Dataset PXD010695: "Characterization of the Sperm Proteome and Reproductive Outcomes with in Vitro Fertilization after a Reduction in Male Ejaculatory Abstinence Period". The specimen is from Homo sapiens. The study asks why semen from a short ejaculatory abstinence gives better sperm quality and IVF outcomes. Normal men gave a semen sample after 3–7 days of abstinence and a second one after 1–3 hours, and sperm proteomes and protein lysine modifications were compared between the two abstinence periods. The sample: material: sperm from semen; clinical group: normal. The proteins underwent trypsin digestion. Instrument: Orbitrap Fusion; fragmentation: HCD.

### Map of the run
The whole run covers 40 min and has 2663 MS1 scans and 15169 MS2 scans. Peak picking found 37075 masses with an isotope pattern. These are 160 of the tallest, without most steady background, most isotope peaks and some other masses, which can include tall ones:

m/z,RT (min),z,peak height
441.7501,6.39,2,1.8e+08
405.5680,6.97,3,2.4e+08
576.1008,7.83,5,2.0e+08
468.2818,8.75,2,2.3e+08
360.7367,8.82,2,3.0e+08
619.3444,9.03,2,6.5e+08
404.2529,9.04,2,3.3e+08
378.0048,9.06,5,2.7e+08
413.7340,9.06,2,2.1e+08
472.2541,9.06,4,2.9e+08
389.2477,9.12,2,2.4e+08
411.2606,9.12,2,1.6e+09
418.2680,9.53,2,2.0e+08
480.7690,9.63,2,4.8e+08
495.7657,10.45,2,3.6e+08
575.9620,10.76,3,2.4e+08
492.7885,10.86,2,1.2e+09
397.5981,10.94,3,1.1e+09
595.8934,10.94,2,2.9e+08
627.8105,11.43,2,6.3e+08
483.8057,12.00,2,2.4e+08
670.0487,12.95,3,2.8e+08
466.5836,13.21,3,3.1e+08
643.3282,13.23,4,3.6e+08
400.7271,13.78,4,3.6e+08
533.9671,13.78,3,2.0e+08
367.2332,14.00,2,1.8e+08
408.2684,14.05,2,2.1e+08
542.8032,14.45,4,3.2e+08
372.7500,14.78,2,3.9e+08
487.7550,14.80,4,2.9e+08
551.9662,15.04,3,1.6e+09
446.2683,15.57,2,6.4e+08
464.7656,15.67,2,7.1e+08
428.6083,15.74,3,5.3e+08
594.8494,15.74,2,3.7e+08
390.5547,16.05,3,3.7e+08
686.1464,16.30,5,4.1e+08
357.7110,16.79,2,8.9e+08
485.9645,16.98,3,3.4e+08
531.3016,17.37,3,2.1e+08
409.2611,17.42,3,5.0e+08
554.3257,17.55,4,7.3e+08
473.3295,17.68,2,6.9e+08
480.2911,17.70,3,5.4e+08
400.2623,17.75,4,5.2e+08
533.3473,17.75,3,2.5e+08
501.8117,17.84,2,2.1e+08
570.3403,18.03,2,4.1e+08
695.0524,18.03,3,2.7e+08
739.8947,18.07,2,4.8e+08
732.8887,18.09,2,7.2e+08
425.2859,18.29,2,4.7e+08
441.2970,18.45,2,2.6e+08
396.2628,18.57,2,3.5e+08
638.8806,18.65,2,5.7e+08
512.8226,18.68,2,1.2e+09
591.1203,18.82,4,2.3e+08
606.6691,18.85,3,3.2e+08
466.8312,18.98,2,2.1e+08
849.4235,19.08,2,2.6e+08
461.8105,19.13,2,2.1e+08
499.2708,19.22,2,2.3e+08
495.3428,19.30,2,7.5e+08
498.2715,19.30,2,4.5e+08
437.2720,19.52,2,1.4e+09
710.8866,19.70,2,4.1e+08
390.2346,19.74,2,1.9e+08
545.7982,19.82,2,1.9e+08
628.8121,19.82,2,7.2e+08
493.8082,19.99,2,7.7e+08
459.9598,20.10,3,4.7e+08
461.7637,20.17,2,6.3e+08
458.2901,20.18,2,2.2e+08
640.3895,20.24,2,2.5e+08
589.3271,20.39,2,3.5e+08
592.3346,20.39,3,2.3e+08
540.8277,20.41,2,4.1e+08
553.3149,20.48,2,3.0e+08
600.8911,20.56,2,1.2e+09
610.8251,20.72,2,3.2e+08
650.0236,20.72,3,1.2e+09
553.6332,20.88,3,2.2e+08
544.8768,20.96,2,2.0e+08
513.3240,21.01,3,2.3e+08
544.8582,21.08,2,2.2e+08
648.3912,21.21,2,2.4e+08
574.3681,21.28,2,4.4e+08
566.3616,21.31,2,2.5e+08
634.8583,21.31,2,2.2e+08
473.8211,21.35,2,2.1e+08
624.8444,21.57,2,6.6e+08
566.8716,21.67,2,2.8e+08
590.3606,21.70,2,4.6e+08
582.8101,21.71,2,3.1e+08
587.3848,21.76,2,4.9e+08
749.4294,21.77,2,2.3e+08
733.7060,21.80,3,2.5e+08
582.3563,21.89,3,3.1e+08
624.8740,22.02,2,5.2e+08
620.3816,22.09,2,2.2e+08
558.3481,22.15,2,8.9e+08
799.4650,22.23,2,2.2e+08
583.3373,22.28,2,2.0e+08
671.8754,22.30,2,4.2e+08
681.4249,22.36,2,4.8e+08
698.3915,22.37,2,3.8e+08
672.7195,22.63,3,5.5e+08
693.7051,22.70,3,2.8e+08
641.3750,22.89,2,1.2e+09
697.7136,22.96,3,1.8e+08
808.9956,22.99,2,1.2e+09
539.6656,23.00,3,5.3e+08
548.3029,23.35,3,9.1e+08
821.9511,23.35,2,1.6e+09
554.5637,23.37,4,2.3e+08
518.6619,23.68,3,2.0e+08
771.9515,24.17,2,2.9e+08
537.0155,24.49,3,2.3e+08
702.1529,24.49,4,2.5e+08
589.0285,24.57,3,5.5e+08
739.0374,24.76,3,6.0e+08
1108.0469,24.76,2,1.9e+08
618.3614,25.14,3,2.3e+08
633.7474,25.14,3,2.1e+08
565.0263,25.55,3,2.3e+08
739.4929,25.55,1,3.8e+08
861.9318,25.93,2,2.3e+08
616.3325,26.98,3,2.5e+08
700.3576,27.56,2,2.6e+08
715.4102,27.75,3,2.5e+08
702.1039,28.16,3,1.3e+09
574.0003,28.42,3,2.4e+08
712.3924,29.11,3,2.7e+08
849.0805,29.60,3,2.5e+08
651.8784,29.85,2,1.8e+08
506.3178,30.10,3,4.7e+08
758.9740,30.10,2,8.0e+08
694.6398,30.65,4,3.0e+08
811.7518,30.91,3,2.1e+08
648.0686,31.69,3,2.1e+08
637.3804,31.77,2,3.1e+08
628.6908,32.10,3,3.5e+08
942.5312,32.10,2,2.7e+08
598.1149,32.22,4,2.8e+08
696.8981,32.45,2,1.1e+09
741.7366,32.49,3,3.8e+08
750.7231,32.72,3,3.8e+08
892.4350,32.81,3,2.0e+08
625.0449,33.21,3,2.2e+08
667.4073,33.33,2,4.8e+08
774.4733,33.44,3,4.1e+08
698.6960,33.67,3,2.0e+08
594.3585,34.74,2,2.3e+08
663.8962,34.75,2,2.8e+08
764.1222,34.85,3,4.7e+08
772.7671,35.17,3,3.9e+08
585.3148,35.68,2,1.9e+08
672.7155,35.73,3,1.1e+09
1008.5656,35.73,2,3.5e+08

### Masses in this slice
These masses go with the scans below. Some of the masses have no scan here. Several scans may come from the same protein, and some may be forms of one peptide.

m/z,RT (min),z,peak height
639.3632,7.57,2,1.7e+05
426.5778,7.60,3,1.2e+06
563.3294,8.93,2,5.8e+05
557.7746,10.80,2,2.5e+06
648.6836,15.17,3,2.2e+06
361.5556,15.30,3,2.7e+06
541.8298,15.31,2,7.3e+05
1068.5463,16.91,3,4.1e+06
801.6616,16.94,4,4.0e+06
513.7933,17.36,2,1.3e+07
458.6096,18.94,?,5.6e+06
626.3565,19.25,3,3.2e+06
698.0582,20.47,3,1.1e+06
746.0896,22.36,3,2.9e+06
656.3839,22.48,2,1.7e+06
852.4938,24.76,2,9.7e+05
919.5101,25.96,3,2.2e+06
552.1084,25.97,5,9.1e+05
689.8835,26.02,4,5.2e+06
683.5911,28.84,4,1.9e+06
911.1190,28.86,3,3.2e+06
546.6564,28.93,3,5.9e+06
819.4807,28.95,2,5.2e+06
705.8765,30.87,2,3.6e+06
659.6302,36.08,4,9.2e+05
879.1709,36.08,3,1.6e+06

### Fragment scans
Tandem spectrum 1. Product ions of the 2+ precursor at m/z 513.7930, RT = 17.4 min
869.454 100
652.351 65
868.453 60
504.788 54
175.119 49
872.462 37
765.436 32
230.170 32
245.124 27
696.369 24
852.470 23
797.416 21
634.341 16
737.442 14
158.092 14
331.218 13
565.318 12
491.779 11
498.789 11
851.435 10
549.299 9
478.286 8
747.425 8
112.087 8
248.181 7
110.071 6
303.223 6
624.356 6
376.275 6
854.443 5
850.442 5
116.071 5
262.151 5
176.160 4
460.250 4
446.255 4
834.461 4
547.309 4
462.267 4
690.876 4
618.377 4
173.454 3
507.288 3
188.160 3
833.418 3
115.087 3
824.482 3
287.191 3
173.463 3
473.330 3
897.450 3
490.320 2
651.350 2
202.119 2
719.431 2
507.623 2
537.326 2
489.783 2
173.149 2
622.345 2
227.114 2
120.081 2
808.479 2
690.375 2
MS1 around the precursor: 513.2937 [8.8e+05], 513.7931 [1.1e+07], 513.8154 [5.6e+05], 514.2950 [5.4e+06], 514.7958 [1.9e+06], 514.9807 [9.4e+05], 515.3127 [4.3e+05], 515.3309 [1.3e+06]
Fragment assignments: 112.087 [immonium R-NH3]; 120.081 [immonium F]; 158.092 [y1-NH3]; 175.119 [y1]; 230.170 [tag ion]; 245.124 [y2-NH3]; 262.151 [y2]; 303.223 [a1]; 331.218 [b1]; 462.267 [y4]; 478.286 [b2]; 504.788 [prec-H2O^2]; 537.326 [a3]; 547.309 [b3-H2O]; 549.299 [y5]; 565.318 [b3]; 624.356 [a4]; 634.341 [b4-H2O]; 652.351 [b4]; 696.369 [y6]; 737.442 [a5]; 747.425 [b5-H2O]; 765.436 [b5]; 834.461 [b6-H2O]; 852.470 [b6]
Possible sequences:
* (+229.16)-TFSSISR - firm
From: Lipopolysaccharide-responsive and beige-like anchor protein (LRBA, P50851)

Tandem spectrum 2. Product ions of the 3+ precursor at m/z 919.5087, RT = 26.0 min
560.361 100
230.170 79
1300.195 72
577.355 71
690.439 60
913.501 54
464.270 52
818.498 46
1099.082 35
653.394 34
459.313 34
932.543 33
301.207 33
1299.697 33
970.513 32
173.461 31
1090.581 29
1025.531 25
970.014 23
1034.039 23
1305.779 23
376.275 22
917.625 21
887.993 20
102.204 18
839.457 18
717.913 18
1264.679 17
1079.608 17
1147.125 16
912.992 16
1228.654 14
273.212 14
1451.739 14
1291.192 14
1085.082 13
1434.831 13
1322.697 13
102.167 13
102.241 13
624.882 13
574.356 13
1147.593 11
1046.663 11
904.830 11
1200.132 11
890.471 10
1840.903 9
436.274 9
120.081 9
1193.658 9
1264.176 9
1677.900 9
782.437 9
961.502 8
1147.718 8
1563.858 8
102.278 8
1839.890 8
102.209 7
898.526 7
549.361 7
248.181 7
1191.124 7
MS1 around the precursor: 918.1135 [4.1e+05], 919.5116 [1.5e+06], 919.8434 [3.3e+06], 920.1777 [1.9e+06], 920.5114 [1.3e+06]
Fragment assignments: 120.081 [immonium F]; 230.170 [tag ion]; 273.212 [a1]; 301.207 [b1]; 376.275 [y1]; 436.274 [a2]; 459.313 [y4^2]; 464.270 [b2]; 549.361 [a3]; 560.361 [y3]; 574.356 [y6^2]; 577.355 [b3]; 624.882 [y7^2]; 653.394 [y8^2]; 690.439 [b4]; 717.913 [y9^2]; 782.437 [y10^2]; 818.498 [b5]; 839.457 [y11^2]; 912.992 [y12^2]; 913.501 [prec-H2O^3]; 917.625 [y4]; 932.543 [b6]; 961.502 [y13-NH3^2]; 970.014 [y13^2]; 970.513 [y13^2 isotope]; 1025.531 [y14-NH3^2]; 1034.039 [y14^2]; 1046.663 [y5]; 1079.608 [b7]; 1090.581 [y15^2]; 1099.082 [b15^2]; 1147.125 [y16^2]; 1147.718 [y6]; 1191.124 [b17^2]; 1193.658 [b8]; 1228.654 [y17^2]; 1305.779 [y8]; 1322.697 [b9]; 1434.831 [y9]; 1451.739 [b10]; 1563.858 [y10]; 1677.900 [y11]; 1839.890 [b14]; 1840.903 [b14 isotope]
Possible sequences:
* (+229.16)-AYLLQNFNEEGTTEK(+229.16)PSK(+229.16) - firm
From: E3 ubiquitin-protein ligase UBR4 (UBR4, Q5T4S7)

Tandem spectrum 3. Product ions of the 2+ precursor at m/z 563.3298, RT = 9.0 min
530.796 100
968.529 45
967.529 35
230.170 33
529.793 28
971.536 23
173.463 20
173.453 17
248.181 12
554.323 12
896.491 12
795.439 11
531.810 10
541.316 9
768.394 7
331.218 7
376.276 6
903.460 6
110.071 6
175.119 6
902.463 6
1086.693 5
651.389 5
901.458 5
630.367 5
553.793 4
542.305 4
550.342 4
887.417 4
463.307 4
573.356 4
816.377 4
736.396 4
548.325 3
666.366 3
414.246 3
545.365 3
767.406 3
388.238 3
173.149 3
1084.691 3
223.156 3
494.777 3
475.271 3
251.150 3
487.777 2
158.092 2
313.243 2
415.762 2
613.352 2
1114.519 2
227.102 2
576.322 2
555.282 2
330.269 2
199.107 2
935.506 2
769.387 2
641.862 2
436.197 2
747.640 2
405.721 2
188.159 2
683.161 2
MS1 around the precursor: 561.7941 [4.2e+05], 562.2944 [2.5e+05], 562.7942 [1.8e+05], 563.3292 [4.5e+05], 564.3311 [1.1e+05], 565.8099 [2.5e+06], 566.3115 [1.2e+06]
Fragment assignments: 230.170 [tag ion]; 331.218 [b1]; 376.276 [y1]; 388.238 [b2]; 463.307 [y2]; 475.271 [b3]; 548.325 [a4]; 550.342 [y3]; 554.323 [prec-H2O^2]; 576.322 [b4]; 651.389 [y4]; 795.439 [y6]
Possible sequences:
* (+229.16)-TGSTSSK(+229.16) - good
From: E3 ubiquitin-protein ligase UBR4 (UBR4, Q5T4S7)

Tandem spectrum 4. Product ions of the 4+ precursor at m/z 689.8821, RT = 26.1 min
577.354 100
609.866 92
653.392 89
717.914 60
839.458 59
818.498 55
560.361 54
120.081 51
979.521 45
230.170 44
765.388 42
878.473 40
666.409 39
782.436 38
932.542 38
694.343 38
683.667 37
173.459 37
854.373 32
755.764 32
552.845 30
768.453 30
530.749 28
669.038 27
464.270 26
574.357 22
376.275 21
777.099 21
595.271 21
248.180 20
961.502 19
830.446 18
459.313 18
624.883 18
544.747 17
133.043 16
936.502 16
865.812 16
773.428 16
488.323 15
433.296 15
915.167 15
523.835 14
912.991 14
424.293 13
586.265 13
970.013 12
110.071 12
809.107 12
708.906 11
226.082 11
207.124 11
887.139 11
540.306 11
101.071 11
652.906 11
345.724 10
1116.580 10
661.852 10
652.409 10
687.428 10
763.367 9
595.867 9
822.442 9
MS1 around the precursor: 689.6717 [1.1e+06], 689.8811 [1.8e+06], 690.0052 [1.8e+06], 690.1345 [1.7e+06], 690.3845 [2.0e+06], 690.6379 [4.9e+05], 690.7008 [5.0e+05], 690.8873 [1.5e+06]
The same neutral mass as scan 2, at another charge and at about the same time. The peaks in common include scan 2's y6^2, y7^2, y8^2, y9^2, y10^2, y11^2, y12^2 and y13^2.
Fragment assignments: 101.071 [immonium Q]; 120.081 [immonium F]; 230.170 [tag ion]; 376.275 [y1]; 459.313 [y4^2]; 464.270 [b2]; 523.835 [y5^2]; 560.361 [y3]; 574.357 [y6^2]; 577.354 [b3]; 624.883 [y7^2]; 653.392 [y8^2]; 708.906 [y9-H2O^2]; 717.914 [y9^2]; 773.428 [y10-H2O^2]; 782.436 [y10^2]; 818.498 [b5]; 830.446 [y11-H2O^2]; 839.458 [y11^2]; 912.991 [y12^2]; 932.542 [b6]; 961.502 [y13-NH3^2]; 970.013 [y13^2]
Possible sequences:
* (+229.16)-AYLLQNFNEEGTTEK(+229.16)PSK(+229.16) - firm
From: E3 ubiquitin-protein ligase UBR4 (UBR4, Q5T4S7)
Another precursor seems to contribute: (+229.16)-FMADC(+57.02)PHTIGVEFGTR (3+, m/z 689.67): 694.343 [b4]; 765.388 [y7]; 854.373 [b5]; 878.473 [y8]; 979.521 [y9]; 1116.580 [y10]

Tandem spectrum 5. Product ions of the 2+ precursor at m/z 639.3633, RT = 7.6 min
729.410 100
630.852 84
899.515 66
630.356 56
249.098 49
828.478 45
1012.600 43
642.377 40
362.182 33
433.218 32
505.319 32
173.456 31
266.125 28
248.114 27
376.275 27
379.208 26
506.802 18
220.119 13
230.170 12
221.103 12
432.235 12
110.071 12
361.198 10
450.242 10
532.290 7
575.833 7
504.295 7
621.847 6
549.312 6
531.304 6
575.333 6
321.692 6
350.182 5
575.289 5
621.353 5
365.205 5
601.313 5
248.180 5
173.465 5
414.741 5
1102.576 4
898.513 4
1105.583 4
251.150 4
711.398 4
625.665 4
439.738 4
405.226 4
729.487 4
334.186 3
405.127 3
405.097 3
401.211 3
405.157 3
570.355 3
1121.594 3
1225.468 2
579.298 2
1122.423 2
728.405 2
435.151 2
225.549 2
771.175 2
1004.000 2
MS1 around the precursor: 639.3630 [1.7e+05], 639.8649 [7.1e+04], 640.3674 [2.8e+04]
Fragment assignments: 110.071 [immonium H]; 230.170 [tag ion]; 248.114 [b2-H2O]; 249.098 [b2-NH3]; 251.150 [internal-HL]; 266.125 [b2]; 361.198 [b3-H2O]; 362.182 [b3-NH3]; 365.205 [y4^2]; 376.275 [y1]; 379.208 [b3]; 414.741 [y5^2]; 432.235 [b4-H2O]; 433.218 [b4-NH3]; 450.242 [b4]; 505.319 [y2]; 506.802 [y7^2]; 531.304 [b5-H2O]; 532.290 [b5-NH3]; 549.312 [b5]; 575.333 [y8^2]; 575.833 [y8^2 isotope]; 630.356 [prec-H2O^2]; 630.852 [prec-NH3^2]; 642.377 [y3]; 711.398 [y4-H2O]; 729.410 [y4]; 828.478 [y5]; 899.515 [y6]; 1012.600 [y7]
Possible sequences:
* QHLAVSHEK(+229.16) - firm
From: E3 ubiquitin-protein ligase UBR4 (UBR4, Q5T4S7)

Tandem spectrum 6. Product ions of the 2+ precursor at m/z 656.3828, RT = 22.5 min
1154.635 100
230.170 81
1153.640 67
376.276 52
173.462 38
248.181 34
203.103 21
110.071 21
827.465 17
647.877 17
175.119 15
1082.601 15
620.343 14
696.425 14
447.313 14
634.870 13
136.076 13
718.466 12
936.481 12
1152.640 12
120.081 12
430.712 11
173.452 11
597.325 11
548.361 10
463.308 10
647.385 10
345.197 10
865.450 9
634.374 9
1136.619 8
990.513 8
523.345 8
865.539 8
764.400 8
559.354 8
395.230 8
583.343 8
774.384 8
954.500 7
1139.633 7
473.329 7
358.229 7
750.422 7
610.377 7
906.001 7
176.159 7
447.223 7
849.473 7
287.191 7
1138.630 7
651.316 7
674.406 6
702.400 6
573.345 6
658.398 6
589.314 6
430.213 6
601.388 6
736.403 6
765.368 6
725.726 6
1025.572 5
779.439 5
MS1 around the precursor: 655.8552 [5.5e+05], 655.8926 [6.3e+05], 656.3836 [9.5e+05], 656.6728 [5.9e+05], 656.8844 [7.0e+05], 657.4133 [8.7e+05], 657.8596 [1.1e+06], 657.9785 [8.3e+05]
Fragment assignments: 120.081 [immonium F]; 230.170 [tag ion]; 287.191 [b1]; 376.276 [y1]; 447.223 [b2]; 447.313 [y2]; 548.361 [y3]; 651.316 [b4]; 718.466 [y5]; 736.403 [a5]; 764.400 [b5]; 865.450 [b6]; 865.539 [y6]; 936.481 [b7]; 1025.572 [y7]
Possible sequences:
* (+229.16)-GC(+57.02)FGLTAK(+229.16) - good
From: Phosphatidylinositol 3,4,5-trisphosphate-dependent Rac exchanger 1 protein (PREX1, Q8TCU6)

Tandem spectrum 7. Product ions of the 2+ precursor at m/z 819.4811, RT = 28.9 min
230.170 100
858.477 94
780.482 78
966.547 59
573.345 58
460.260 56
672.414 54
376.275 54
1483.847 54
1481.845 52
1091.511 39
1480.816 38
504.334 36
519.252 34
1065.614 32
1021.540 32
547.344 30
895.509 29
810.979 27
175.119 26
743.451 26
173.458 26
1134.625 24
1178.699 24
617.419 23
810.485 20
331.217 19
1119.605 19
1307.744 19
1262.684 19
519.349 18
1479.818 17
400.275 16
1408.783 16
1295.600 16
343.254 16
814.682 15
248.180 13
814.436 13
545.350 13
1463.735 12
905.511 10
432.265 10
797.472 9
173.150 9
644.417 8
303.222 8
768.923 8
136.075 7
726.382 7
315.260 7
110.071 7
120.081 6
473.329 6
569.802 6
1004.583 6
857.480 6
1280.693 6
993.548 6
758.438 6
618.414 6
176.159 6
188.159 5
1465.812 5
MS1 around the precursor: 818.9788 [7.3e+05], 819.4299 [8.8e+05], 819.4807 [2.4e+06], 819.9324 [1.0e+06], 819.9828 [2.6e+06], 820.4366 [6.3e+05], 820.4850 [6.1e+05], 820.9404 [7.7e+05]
Fragment assignments: 136.075 [immonium Y]; 230.170 [tag ion]; 303.222 [a1]; 331.217 [b1]; 376.275 [y1]; 432.265 [a2]; 460.260 [b2]; 504.334 [y2]; 545.350 [a3]; 573.345 [b3]; 617.419 [y3]; 644.417 [a4]; 672.414 [b4]; 743.451 [b5]; 780.482 [y4]; 858.477 [b6]; 895.509 [y5]; 966.547 [y6]; 993.548 [a7]; 1021.540 [b7]; 1065.614 [y7]; 1134.625 [b8]; 1178.699 [y8]; 1262.684 [b9]; 1307.744 [y9]
Possible sequences:
* (+229.16)-TELVADYLQK(+229.16) - firm
From: Putative malate dehydrogenase 1B (MDH1B, Q5I0G3)

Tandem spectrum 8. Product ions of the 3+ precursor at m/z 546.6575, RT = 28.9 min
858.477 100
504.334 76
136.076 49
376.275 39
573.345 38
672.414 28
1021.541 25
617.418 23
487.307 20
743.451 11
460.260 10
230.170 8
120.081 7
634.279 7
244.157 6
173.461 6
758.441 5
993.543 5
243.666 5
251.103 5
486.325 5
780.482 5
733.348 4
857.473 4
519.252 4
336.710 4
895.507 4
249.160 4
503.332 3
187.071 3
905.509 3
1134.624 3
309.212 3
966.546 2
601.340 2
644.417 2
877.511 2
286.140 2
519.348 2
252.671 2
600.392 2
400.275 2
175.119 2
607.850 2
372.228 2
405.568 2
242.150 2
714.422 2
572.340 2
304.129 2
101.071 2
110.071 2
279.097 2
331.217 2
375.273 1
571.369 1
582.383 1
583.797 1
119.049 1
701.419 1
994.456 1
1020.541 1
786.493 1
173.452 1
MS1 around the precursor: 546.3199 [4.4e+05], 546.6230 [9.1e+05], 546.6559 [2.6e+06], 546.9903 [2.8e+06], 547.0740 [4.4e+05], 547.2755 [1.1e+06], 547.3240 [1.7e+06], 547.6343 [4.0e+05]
The same neutral mass as scan 7, at another charge and at about the same time. Shared peaks include scan 7's b7, b8, y1, y2, y3, y4, y5 and y6.
Fragment assignments: 101.071 [immonium Q]; 136.076 [immonium Y]; 187.071 [internal-AD]; 230.170 [tag ion]; 242.150 [internal-LQ]; 244.157 [y2-NH3^2]; 251.103 [internal-DY-CO]; 252.671 [y2^2]; 279.097 [internal-DY]; 286.140 [internal-VAD]; 309.212 [y3^2]; 331.217 [b1]; 376.275 [y1]; 460.260 [b2]; 486.325 [y2-H2O]; 487.307 [y2-NH3]; 504.334 [y2]; 573.345 [b3]; 600.392 [y3-NH3]; 617.418 [y3]; 644.417 [a4]; 672.414 [b4]; 743.451 [b5]; 780.482 [y4]; 858.477 [b6]; 895.507 [y5]; 966.546 [y6]; 993.543 [a7]; 1021.541 [b7]; 1134.624 [b8]
Possible sequences:
* (+229.16)-TELVADYLQK(+229.16) - firm
From: Putative malate dehydrogenase 1B (MDH1B, Q5I0G3)

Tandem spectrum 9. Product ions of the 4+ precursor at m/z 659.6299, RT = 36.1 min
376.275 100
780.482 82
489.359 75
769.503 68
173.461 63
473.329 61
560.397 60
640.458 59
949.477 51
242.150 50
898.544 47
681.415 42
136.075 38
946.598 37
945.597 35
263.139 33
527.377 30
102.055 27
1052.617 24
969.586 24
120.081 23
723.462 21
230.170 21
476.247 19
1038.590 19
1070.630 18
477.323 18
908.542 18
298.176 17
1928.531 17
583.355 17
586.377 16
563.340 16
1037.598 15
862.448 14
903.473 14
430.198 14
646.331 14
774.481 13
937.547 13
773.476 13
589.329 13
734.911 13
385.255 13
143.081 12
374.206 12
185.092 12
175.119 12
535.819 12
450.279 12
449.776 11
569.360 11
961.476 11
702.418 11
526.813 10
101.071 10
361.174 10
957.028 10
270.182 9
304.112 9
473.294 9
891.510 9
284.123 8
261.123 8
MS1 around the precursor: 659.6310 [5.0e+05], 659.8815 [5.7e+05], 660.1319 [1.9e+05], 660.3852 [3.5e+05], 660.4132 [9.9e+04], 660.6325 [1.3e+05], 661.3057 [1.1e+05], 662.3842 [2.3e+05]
Fragment assignments: 101.071 [immonium Q]; 102.055 [immonium E]; 136.075 [immonium Y]; 230.170 [tag ion]; 242.150 [internal-LQ]; 304.112 [internal-STD]; 376.275 [y1]; 489.359 [y2]; 527.377 [b3]; 560.397 [y3]; 640.458 [b4]; 723.462 [y4]; 769.503 [b5]; 780.482 [y5]; 891.510 [y6-NH3]; 898.544 [b6]; 908.542 [y6]; 969.586 [b7]; 1052.617 [b8-H2O]; 1070.630 [b8]
Possible sequences:
* (+229.16)-LLALEEATLSTDLQQGYALK(+229.16) - firm
From: E3 ubiquitin-protein ligase UBR4 (UBR4, Q5T4S7)

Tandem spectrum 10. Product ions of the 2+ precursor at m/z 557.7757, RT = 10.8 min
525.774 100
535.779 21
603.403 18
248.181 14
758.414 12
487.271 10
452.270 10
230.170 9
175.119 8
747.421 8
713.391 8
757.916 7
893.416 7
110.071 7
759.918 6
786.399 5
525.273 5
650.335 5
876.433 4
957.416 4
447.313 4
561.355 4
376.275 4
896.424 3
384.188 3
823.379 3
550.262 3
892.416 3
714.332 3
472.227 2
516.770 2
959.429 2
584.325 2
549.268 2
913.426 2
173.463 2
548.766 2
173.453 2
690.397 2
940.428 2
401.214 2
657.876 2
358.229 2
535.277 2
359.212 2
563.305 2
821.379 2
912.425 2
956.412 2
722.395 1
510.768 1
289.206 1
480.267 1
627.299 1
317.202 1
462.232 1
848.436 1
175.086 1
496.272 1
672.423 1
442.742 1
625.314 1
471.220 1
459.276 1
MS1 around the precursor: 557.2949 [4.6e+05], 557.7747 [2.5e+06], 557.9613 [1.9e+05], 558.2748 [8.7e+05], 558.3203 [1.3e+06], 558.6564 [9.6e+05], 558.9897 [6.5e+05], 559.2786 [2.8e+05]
Fragment assignments: 175.119 [y1]; 230.170 [tag ion]; 289.206 [a1]; 317.202 [b1]; 384.188 [y3-NH3]; 401.214 [y3]; 452.270 [a2]; 471.220 [y4-NH3]; 480.267 [b2]; 525.774 [prec-CH4SO^2]; 548.766 [prec-H2O^2]; 549.268 [prec-H2O^2 isotope]; 563.305 [b3-CH4SO]; 627.299 [b3]; 650.335 [b4-CH4SO]; 714.332 [b4]; 876.433 [b6-CH4SO]; 940.428 [b6]
Possible sequences:
* (+229.16)-SYM(+15.99)SPER - good
From: Dual specificity mitogen-activated protein kinase kinase 1 (MAP2K1, Q02750)

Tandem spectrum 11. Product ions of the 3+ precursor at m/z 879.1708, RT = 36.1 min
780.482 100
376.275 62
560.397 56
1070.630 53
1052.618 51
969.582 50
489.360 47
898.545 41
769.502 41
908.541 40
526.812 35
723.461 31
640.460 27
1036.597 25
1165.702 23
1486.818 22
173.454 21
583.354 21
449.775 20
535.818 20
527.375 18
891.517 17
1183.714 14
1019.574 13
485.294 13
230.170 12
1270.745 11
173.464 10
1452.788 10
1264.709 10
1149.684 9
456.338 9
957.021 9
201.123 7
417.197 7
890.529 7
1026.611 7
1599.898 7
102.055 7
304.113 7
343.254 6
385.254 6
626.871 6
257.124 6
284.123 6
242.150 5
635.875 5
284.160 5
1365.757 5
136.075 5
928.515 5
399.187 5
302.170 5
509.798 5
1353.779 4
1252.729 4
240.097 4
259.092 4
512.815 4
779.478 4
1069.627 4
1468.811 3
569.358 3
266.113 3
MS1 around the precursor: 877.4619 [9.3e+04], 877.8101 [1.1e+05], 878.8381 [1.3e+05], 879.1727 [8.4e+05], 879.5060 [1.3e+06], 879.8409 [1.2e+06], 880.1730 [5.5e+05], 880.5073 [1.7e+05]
The same neutral mass as scan 9, in a different charge state and at about the same time. The peaks in common include that scan's b7, b8, y1, y2, y3, y4, y5 and y6.
Fragment assignments: 102.055 [immonium E]; 136.075 [immonium Y]; 201.123 [internal-LS]; 230.170 [tag ion]; 242.150 [internal-LQ]; 257.124 [internal-QQ]; 259.092 [internal-EE]; 284.160 [internal-TLS-H2O]; 302.170 [internal-TLS]; 304.113 [internal-STD]; 343.254 [b1]; 376.275 [y1]; 417.197 [internal-LSTD]; 456.338 [b2]; 489.360 [y2]; 527.375 [b3]; 560.397 [y3]; 640.460 [b4]; 723.461 [y4]; 769.502 [b5]; 780.482 [y5]; 891.517 [y6-NH3]; 898.545 [b6]; 908.541 [y6]; 969.582 [b7]; 1019.574 [y7-NH3]; 1036.597 [y7]; 1052.618 [b8-H2O]; 1070.630 [b8]; 1149.684 [y8]; 1165.702 [b9-H2O]; 1183.714 [b9]; 1252.729 [b10-H2O]; 1264.709 [y9]; 1270.745 [b10]; 1353.779 [b11-H2O]; 1365.757 [y10]; 1452.788 [y11]; 1468.811 [b12-H2O]; 1486.818 [b12]; 1599.898 [b13]
Possible sequences:
* (+229.16)-LLALEEATLSTDLQQGYALK(+229.16) - firm
From: E3 ubiquitin-protein ligase UBR4 (UBR4, Q5T4S7)

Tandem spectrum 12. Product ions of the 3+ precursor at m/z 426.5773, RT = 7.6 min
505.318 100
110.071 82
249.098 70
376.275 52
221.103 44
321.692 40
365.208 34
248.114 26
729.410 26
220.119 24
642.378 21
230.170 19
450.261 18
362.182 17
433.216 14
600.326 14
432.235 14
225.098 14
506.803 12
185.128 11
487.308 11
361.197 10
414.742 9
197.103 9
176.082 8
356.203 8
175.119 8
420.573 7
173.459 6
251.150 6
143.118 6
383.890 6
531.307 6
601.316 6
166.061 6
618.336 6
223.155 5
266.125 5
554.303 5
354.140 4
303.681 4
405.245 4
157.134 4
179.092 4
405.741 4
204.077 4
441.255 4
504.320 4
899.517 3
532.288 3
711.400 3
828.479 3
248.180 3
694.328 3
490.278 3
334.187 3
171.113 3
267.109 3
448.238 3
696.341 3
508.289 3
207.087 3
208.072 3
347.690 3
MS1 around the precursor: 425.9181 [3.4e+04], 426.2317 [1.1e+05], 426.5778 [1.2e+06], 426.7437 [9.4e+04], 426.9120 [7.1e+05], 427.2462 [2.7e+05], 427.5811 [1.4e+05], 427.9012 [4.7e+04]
Same neutral mass as scan 5, at another charge and at about the same time. Recurring here: scan 5's y2, y3, y4, y4^2, y5, y5^2, y6 and y7^2.
Fragment assignments: 110.071 [immonium H]; 143.118 [internal-AV-CO]; 157.134 [internal-LA-CO]; 171.113 [internal-AV]; 185.128 [internal-LA]; 197.103 [internal-SH-CO]; 207.087 [internal-SH-H2O]; 223.155 [internal-HL-CO]; 225.098 [internal-SH]; 230.170 [tag ion]; 248.114 [b2-H2O]; 249.098 [b2-NH3]; 251.150 [internal-HL]; 266.125 [b2]; 267.109 [internal-HE]; 321.692 [y3^2]; 354.140 [internal-SHE]; 356.203 [y4-H2O^2]; 361.197 [b3-H2O]; 362.182 [b3-NH3]; 365.208 [y4^2]; 376.275 [y1]; 383.890 [y8^3]; 405.741 [y5-H2O^2]; 414.742 [y5^2]; 420.573 [prec-H2O^3]; 432.235 [b4-H2O]; 433.216 [b4-NH3]; 441.255 [y6-H2O^2]; 450.261 [y6^2]; 487.308 [y2-H2O]; 505.318 [y2]; 506.803 [y7^2]; 531.307 [b5-H2O]; 532.288 [b5-NH3]; 618.336 [b6-H2O]; 642.378 [y3]; 711.400 [y4-H2O]; 729.410 [y4]; 828.479 [y5]; 899.517 [y6]
Possible sequences:
* QHLAVSHEK(+229.16) - firm
From: E3 ubiquitin-protein ligase UBR4 (UBR4, Q5T4S7)

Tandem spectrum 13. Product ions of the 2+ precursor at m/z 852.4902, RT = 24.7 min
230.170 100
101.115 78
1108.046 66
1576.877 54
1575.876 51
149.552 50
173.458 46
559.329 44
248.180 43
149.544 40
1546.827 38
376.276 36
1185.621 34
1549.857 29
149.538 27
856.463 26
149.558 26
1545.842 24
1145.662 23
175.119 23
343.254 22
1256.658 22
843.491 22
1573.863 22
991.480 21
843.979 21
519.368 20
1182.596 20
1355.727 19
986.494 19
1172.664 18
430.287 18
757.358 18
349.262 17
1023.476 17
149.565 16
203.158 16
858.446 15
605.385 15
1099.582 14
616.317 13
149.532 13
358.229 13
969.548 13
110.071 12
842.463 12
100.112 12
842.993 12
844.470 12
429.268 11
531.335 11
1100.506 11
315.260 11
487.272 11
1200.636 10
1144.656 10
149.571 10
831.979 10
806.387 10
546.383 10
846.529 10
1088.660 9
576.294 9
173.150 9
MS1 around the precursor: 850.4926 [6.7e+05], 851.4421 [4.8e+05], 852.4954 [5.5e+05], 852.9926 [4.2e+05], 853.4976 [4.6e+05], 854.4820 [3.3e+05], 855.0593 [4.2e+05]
Fragment assignments: 230.170 [tag ion]; 376.276 [y1]; 487.272 [b2]; 605.385 [y3]; 616.317 [b3]; 843.491 [prec-H2O^2]; 843.979 [prec-NH3^2]; 846.529 [y5]; 858.446 [b5]; 986.494 [b6]; 1088.660 [y7]; 1099.582 [b7]; 1200.636 [b8]
Possible sequences:
* (+229.16)-EQELEQLTQK(+229.16) - good
From: EF-hand calcium-binding domain-containing protein 4B (CRACR2A, Q9BSW2)

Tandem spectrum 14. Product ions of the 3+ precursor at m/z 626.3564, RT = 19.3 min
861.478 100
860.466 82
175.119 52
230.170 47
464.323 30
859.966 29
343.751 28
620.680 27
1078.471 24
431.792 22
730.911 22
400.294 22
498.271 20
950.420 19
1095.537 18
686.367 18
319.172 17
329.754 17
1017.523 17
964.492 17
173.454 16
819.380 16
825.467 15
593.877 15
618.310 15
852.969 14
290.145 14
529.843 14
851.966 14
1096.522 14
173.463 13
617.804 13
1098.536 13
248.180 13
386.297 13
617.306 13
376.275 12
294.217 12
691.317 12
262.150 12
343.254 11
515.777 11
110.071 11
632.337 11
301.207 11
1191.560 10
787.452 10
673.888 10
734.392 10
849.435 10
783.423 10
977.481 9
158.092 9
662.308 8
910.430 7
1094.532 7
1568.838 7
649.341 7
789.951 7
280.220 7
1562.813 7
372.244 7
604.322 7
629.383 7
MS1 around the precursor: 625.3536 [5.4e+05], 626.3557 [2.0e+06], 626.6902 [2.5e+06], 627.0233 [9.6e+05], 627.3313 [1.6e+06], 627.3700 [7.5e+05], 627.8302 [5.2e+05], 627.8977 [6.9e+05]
Fragment assignments: 158.092 [y1-NH3]; 175.119 [y1]; 230.170 [tag ion]; 294.217 [b1^2]; 343.751 [b2^2]; 400.294 [b3^2]; 464.323 [b4^2]; 529.843 [b5^2]; 593.877 [b6^2]; 620.680 [prec-NH3^3]; 673.888 [b7^2]; 691.317 [y5]; 730.911 [b8^2]; 787.452 [b9^2]; 819.380 [y6]; 851.966 [b10^2]; 950.420 [y7]; 1078.471 [y8]; 1191.560 [y9]
Possible sequences:
* (+229.16)-K(+229.16)VIQMQC(+57.02)NLER - firm
From: Nuclear receptor-binding protein 2 (NRBP2, Q9NSY0)

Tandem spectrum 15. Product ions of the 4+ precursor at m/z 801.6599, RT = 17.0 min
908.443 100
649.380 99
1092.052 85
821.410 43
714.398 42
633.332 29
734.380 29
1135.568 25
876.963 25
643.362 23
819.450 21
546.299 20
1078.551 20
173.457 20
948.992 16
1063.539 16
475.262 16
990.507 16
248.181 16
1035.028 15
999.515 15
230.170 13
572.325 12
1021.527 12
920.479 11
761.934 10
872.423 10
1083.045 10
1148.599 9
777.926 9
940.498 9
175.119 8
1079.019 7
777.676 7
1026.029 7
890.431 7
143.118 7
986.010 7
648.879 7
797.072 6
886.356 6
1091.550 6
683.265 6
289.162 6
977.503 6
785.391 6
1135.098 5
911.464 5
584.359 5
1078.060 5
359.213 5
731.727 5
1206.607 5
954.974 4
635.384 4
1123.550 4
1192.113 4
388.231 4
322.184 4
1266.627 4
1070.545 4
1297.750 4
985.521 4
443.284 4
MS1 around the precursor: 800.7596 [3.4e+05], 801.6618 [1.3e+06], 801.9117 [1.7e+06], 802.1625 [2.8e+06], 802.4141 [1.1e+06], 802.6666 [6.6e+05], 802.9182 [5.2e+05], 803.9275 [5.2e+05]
Fragment assignments: 175.119 [y1]; 230.170 [tag ion]; 289.162 [y2]; 388.231 [y3]; 443.284 [b2]; 475.262 [y4]; 546.299 [y5]; 572.325 [b3]; 584.359 [internal-PEK(+229.16)]; 633.332 [y6]; 643.362 [b4]; 649.380 [b8^2]; 714.398 [b5]; 734.380 [y7]; 761.934 [b10^2]; 819.450 [b11^2]; 821.410 [y8]; 876.963 [b12^2]; 890.431 [y9-H2O]; 908.443 [y9]; 911.464 [b13-H2O^2]; 920.479 [b13^2]; 940.498 [b7]; 948.992 [b14^2]; 990.507 [b15-H2O^2]; 999.515 [b15^2]; 1021.527 [y10]; 1026.029 [b16-H2O^2]; 1035.028 [b16^2]; 1063.539 [b17^2]; 1078.551 [y11]; 1083.045 [b18-H2O^2]; 1092.052 [b18^2]; 1135.568 [y12]; 1148.599 [b19^2]; 1192.113 [b20^2]; 1206.607 [y13]; 1297.750 [b8]
Possible sequences:
* (+229.16)-VNEAAPEK(+229.16)PQDDSGTAGGISSTSASVNR - firm
From: E3 ubiquitin-protein ligase UBR4 (UBR4, Q5T4S7)

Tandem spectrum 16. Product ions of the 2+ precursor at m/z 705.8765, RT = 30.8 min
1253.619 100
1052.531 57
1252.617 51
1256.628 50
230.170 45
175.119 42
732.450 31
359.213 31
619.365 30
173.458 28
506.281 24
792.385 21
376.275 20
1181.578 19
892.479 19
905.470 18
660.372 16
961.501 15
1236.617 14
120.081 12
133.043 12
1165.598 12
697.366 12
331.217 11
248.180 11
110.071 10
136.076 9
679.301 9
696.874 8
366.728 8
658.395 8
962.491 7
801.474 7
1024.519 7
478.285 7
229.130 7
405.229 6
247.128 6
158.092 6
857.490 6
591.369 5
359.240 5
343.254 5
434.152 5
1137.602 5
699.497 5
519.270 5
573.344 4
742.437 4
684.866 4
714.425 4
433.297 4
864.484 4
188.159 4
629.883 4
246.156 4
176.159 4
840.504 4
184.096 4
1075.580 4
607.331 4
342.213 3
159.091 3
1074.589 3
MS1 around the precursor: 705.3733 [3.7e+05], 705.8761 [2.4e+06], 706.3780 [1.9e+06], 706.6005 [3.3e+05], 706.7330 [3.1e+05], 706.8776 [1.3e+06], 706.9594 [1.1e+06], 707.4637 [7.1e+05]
Fragment assignments: 120.081 [immonium F]; 133.043 [immonium C(cam)]; 158.092 [y1-NH3]; 175.119 [y1]; 229.130 [y2-NH3]; 230.170 [tag ion]; 246.156 [y2]; 331.217 [a1]; 342.213 [y3-NH3]; 359.213 [b1]; 359.240 [y3]; 434.152 [internal-LC(+57.02)C(+57.02)]; 478.285 [a2]; 506.281 [b2]; 519.270 [y4]; 591.369 [a3]; 619.365 [b3]; 679.301 [y5]; 696.874 [prec-H2O^2]; 697.366 [prec-NH3^2]; 732.450 [b4]; 792.385 [y6]; 864.484 [a5]; 892.479 [b5]; 905.470 [y7]; 1137.602 [a7]; 1165.598 [b7]
Possible sequences:
* (+229.16)-EFILC(+57.02)C(+57.02)LAR - firm
From: Nuclear receptor-binding protein 2 (NRBP2, Q9NSY0)

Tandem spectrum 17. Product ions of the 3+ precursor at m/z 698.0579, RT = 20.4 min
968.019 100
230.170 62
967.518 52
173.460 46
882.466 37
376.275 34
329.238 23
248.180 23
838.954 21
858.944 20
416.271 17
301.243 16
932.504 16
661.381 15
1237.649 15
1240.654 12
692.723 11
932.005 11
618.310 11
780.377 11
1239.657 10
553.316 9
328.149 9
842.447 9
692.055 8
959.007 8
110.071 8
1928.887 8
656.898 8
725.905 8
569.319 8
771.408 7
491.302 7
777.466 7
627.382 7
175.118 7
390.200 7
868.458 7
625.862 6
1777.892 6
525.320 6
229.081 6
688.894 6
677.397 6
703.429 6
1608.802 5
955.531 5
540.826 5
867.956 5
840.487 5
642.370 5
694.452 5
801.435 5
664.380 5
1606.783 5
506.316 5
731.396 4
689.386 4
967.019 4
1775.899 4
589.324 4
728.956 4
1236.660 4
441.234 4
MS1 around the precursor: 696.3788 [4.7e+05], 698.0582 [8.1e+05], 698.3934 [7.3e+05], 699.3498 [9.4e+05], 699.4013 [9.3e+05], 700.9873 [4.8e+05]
Fragment assignments: 230.170 [tag ion]; 301.243 [a1]; 329.238 [b1]; 376.275 [y1]; 416.271 [b2]; 491.302 [y2]; 569.319 [y5^2]; 625.862 [y6^2]; 642.370 [b4]; 656.898 [b8^2]; 661.381 [y7^2]; 692.055 [prec-H2O^3]; 725.905 [y8^2]; 771.408 [b5]; 780.377 [y4]; 801.435 [b10^2]; 838.954 [y10^2]; 842.447 [b6]; 858.944 [b11^2]; 882.466 [y11^2]; 955.531 [b7]
Possible sequences:
* (+229.16)-VSPEEAIK(+229.16)C(+57.02)EDK(+229.16) - firm
From: Eukaryotic translation initiation factor 2 subunit 1 (EIF2S1, P05198)

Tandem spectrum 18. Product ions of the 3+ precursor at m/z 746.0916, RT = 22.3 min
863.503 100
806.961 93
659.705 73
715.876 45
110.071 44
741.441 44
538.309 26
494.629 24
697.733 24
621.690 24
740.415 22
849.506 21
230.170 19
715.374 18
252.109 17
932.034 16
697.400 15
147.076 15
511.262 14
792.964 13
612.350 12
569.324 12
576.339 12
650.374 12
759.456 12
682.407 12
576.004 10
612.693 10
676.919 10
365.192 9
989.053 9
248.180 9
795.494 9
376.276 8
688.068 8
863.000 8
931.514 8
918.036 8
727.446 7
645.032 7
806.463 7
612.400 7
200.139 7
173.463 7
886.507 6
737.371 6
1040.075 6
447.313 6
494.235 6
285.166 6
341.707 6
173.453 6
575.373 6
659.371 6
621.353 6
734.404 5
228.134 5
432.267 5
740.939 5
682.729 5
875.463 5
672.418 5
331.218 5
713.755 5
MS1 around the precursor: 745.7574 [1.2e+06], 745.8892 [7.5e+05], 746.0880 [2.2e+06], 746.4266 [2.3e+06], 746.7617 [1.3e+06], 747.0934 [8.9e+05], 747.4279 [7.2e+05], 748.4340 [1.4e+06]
Fragment assignments: 110.071 [immonium H]; 147.076 [y1]; 200.139 [internal-NL-CO]; 228.134 [internal-NL]; 230.170 [tag ion]; 252.109 [internal-HN]; 285.166 [b3^2]; 331.218 [b1]; 341.707 [b4^2]; 365.192 [internal-IHN]; 432.267 [b2]; 494.235 [y4-NH3]; 511.262 [y4]; 569.324 [b3]; 612.400 [b7^2]; 676.919 [b8^2]; 682.407 [b4]; 740.415 [prec-NH3^3]; 741.441 [b9^2]; 795.494 [b5]; 806.961 [b10^2]; 863.503 [b11^2]; 932.034 [b12^2]; 989.053 [b13^2]
Possible sequences:
* (+229.16)-TTHLIAK(+229.16)EEMIHNLQ - firm
From: 26S proteasome non-ATPase regulatory subunit 12 (PSMD12, O00232)

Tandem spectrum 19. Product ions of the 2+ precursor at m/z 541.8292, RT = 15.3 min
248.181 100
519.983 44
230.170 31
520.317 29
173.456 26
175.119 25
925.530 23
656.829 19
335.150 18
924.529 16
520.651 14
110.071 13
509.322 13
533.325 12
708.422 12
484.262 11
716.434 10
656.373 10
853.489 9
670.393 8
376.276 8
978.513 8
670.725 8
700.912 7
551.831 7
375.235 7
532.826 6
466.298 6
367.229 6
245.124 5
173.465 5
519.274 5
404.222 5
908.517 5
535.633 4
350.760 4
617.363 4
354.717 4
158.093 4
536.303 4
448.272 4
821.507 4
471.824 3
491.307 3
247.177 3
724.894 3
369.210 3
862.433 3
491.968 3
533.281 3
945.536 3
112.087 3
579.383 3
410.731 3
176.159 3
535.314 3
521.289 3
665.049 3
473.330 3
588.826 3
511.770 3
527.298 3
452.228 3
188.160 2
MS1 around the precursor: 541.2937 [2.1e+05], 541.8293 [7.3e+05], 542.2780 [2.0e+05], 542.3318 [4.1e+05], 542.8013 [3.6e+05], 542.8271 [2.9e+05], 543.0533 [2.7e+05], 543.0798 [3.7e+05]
Fragment assignments: 110.071 [immonium H]; 112.087 [immonium R-NH3]; 158.093 [y1-NH3]; 175.119 [y1]; 230.170 [tag ion]; 245.124 [y2-NH3]; 354.717 [b4^2]; 367.229 [b1]; 375.235 [y3]; 466.298 [b2]; 532.826 [prec-H2O^2]; 579.383 [b3]; 617.363 [y5]; 708.422 [b4]; 716.434 [y6]; 821.507 [b5]
Possible sequences:
* (+229.16)-HVLEISR - firm
From: Lipopolysaccharide-responsive and beige-like anchor protein (LRBA, P50851)

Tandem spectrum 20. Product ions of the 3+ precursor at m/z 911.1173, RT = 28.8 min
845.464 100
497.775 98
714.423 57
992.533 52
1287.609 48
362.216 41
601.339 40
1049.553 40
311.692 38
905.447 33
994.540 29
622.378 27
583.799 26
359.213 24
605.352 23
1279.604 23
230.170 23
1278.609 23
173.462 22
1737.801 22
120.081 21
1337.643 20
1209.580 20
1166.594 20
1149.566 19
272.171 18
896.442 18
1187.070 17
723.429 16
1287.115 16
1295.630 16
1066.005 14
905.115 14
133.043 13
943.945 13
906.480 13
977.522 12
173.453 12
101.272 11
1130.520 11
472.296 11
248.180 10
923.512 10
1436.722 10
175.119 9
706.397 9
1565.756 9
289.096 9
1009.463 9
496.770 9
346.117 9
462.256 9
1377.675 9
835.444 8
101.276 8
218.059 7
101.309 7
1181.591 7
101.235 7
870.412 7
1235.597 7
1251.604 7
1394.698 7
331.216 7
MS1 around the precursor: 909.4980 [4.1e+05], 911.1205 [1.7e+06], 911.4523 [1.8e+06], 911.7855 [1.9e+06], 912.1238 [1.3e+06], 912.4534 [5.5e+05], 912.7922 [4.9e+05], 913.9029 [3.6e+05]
Fragment assignments: 120.081 [immonium F]; 133.043 [immonium C(cam)]; 175.119 [y1]; 218.059 [internal-GC(+57.02)]; 230.170 [tag ion]; 272.171 [y2]; 289.096 [internal-C(+57.02)Q]; 311.692 [y5^2]; 331.216 [a1]; 346.117 [internal-GC(+57.02)Q]; 359.213 [b1]; 362.216 [y6^2]; 462.256 [y8^2]; 472.296 [b2]; 497.775 [y9^2]; 583.799 [y11^2]; 601.339 [b3]; 605.352 [y5-NH3]; 622.378 [y5]; 706.397 [y6-NH3]; 714.423 [b4]; 723.429 [y6]; 835.444 [y7-NH3]; 845.464 [b5]; 870.412 [y16^2]; 905.115 [prec-H2O^3]; 905.447 [prec-NH3^3]; 906.480 [y8-NH3]; 923.512 [y8]; 943.945 [y17^2]; 977.522 [y9-NH3]; 992.533 [b6]; 994.540 [y9]; 1009.463 [y18^2]; 1049.553 [b7]; 1066.005 [y19^2]; 1130.520 [y20^2]; 1149.566 [y11-NH3]; 1166.594 [y11]; 1181.591 [a8]; 1187.070 [y21^2]; 1209.580 [b8]; 1278.609 [y12-NH3]; 1279.604 [y12-NH3 isotope]; 1295.630 [y12]; 1337.643 [b9]; 1377.675 [y13-NH3]; 1394.698 [y13]; 1436.722 [b10]; 1565.756 [b11]; 1737.801 [b13]
Possible sequences:
* (+229.16)-ELELMFGC(+57.02)QVEGDAAETPPRPR - firm
From: Dual specificity mitogen-activated protein kinase kinase 1 (MAP2K1, Q02750)

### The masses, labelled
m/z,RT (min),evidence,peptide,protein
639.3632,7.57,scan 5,QHLAVSHEK(+229.16),UBR4
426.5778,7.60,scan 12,QHLAVSHEK(+229.16),UBR4
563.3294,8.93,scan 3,(+229.16)-TGSTSSK(+229.16),UBR4
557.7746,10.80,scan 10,(+229.16)-SYM(+15.99)SPER,MAP2K1
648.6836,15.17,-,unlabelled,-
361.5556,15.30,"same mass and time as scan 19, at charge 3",(+229.16)-HVLEISR,LRBA
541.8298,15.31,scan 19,(+229.16)-HVLEISR,LRBA
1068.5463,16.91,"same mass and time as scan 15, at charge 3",(+229.16)-VNEAAPEK(+229.16)PQDDSGTAGGISSTSASVNR,UBR4
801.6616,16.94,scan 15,(+229.16)-VNEAAPEK(+229.16)PQDDSGTAGGISSTSASVNR,UBR4
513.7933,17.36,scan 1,(+229.16)-TFSSISR,LRBA
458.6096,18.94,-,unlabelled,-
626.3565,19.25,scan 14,(+229.16)-K(+229.16)VIQMQC(+57.02)NLER,NRBP2
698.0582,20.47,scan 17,(+229.16)-VSPEEAIK(+229.16)C(+57.02)EDK(+229.16),EIF2S1
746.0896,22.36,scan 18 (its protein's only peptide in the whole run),(+229.16)-TTHLIAK(+229.16)EEMIHNLQ,PSMD12 (rests on one peptide)
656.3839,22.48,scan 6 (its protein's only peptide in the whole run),(+229.16)-GC(+57.02)FGLTAK(+229.16),PREX1 (rests on one peptide)
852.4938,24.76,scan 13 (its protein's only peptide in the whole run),(+229.16)-EQELEQLTQK(+229.16),CRACR2A (rests on one peptide)
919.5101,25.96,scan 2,(+229.16)-AYLLQNFNEEGTTEK(+229.16)PSK(+229.16),UBR4
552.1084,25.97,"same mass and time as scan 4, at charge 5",(+229.16)-AYLLQNFNEEGTTEK(+229.16)PSK(+229.16),UBR4
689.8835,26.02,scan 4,(+229.16)-AYLLQNFNEEGTTEK(+229.16)PSK(+229.16),UBR4
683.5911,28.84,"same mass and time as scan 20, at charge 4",(+229.16)-ELELMFGC(+57.02)QVEGDAAETPPRPR,MAP2K1
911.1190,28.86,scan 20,(+229.16)-ELELMFGC(+57.02)QVEGDAAETPPRPR,MAP2K1
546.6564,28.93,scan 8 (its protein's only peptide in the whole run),(+229.16)-TELVADYLQK(+229.16),MDH1B (rests on one peptide)
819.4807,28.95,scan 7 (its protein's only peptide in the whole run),(+229.16)-TELVADYLQK(+229.16),MDH1B (rests on one peptide)
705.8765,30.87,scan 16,(+229.16)-EFILC(+57.02)C(+57.02)LAR,NRBP2
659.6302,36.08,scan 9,(+229.16)-LLALEEATLSTDLQQGYALK(+229.16),UBR4
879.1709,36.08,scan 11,(+229.16)-LLALEEATLSTDLQQGYALK(+229.16),UBR4

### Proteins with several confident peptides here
- Scans 1 and 19: 2 peptides of Lipopolysaccharide-responsive and beige-like anchor protein (LRBA, P50851). These scans cover residues 1272-1278 and 2339-2345 of its 2863 residues.
- Scans 2, 3, 4, 5, 9, 11, 12 and 15: 5 peptides of E3 ubiquitin-protein ligase UBR4 (UBR4, Q5T4S7). These scans cover residues 360-366, 1175-1192, 1910-1918, 3767-3794 and 4220-4239 of its 5183 residues.
- Scans 10 and 20: 2 peptides of Dual specificity mitogen-activated protein kinase kinase 1 (MAP2K1, Q02750). These scans cover residues 228-234 and 270-291 of its 393 residues.
- Scans 14 and 16: 2 peptides of Nuclear receptor-binding protein 2 (NRBP2, Q9NSY0). These scans cover residues 281-289 and 421-431 of its 501 residues.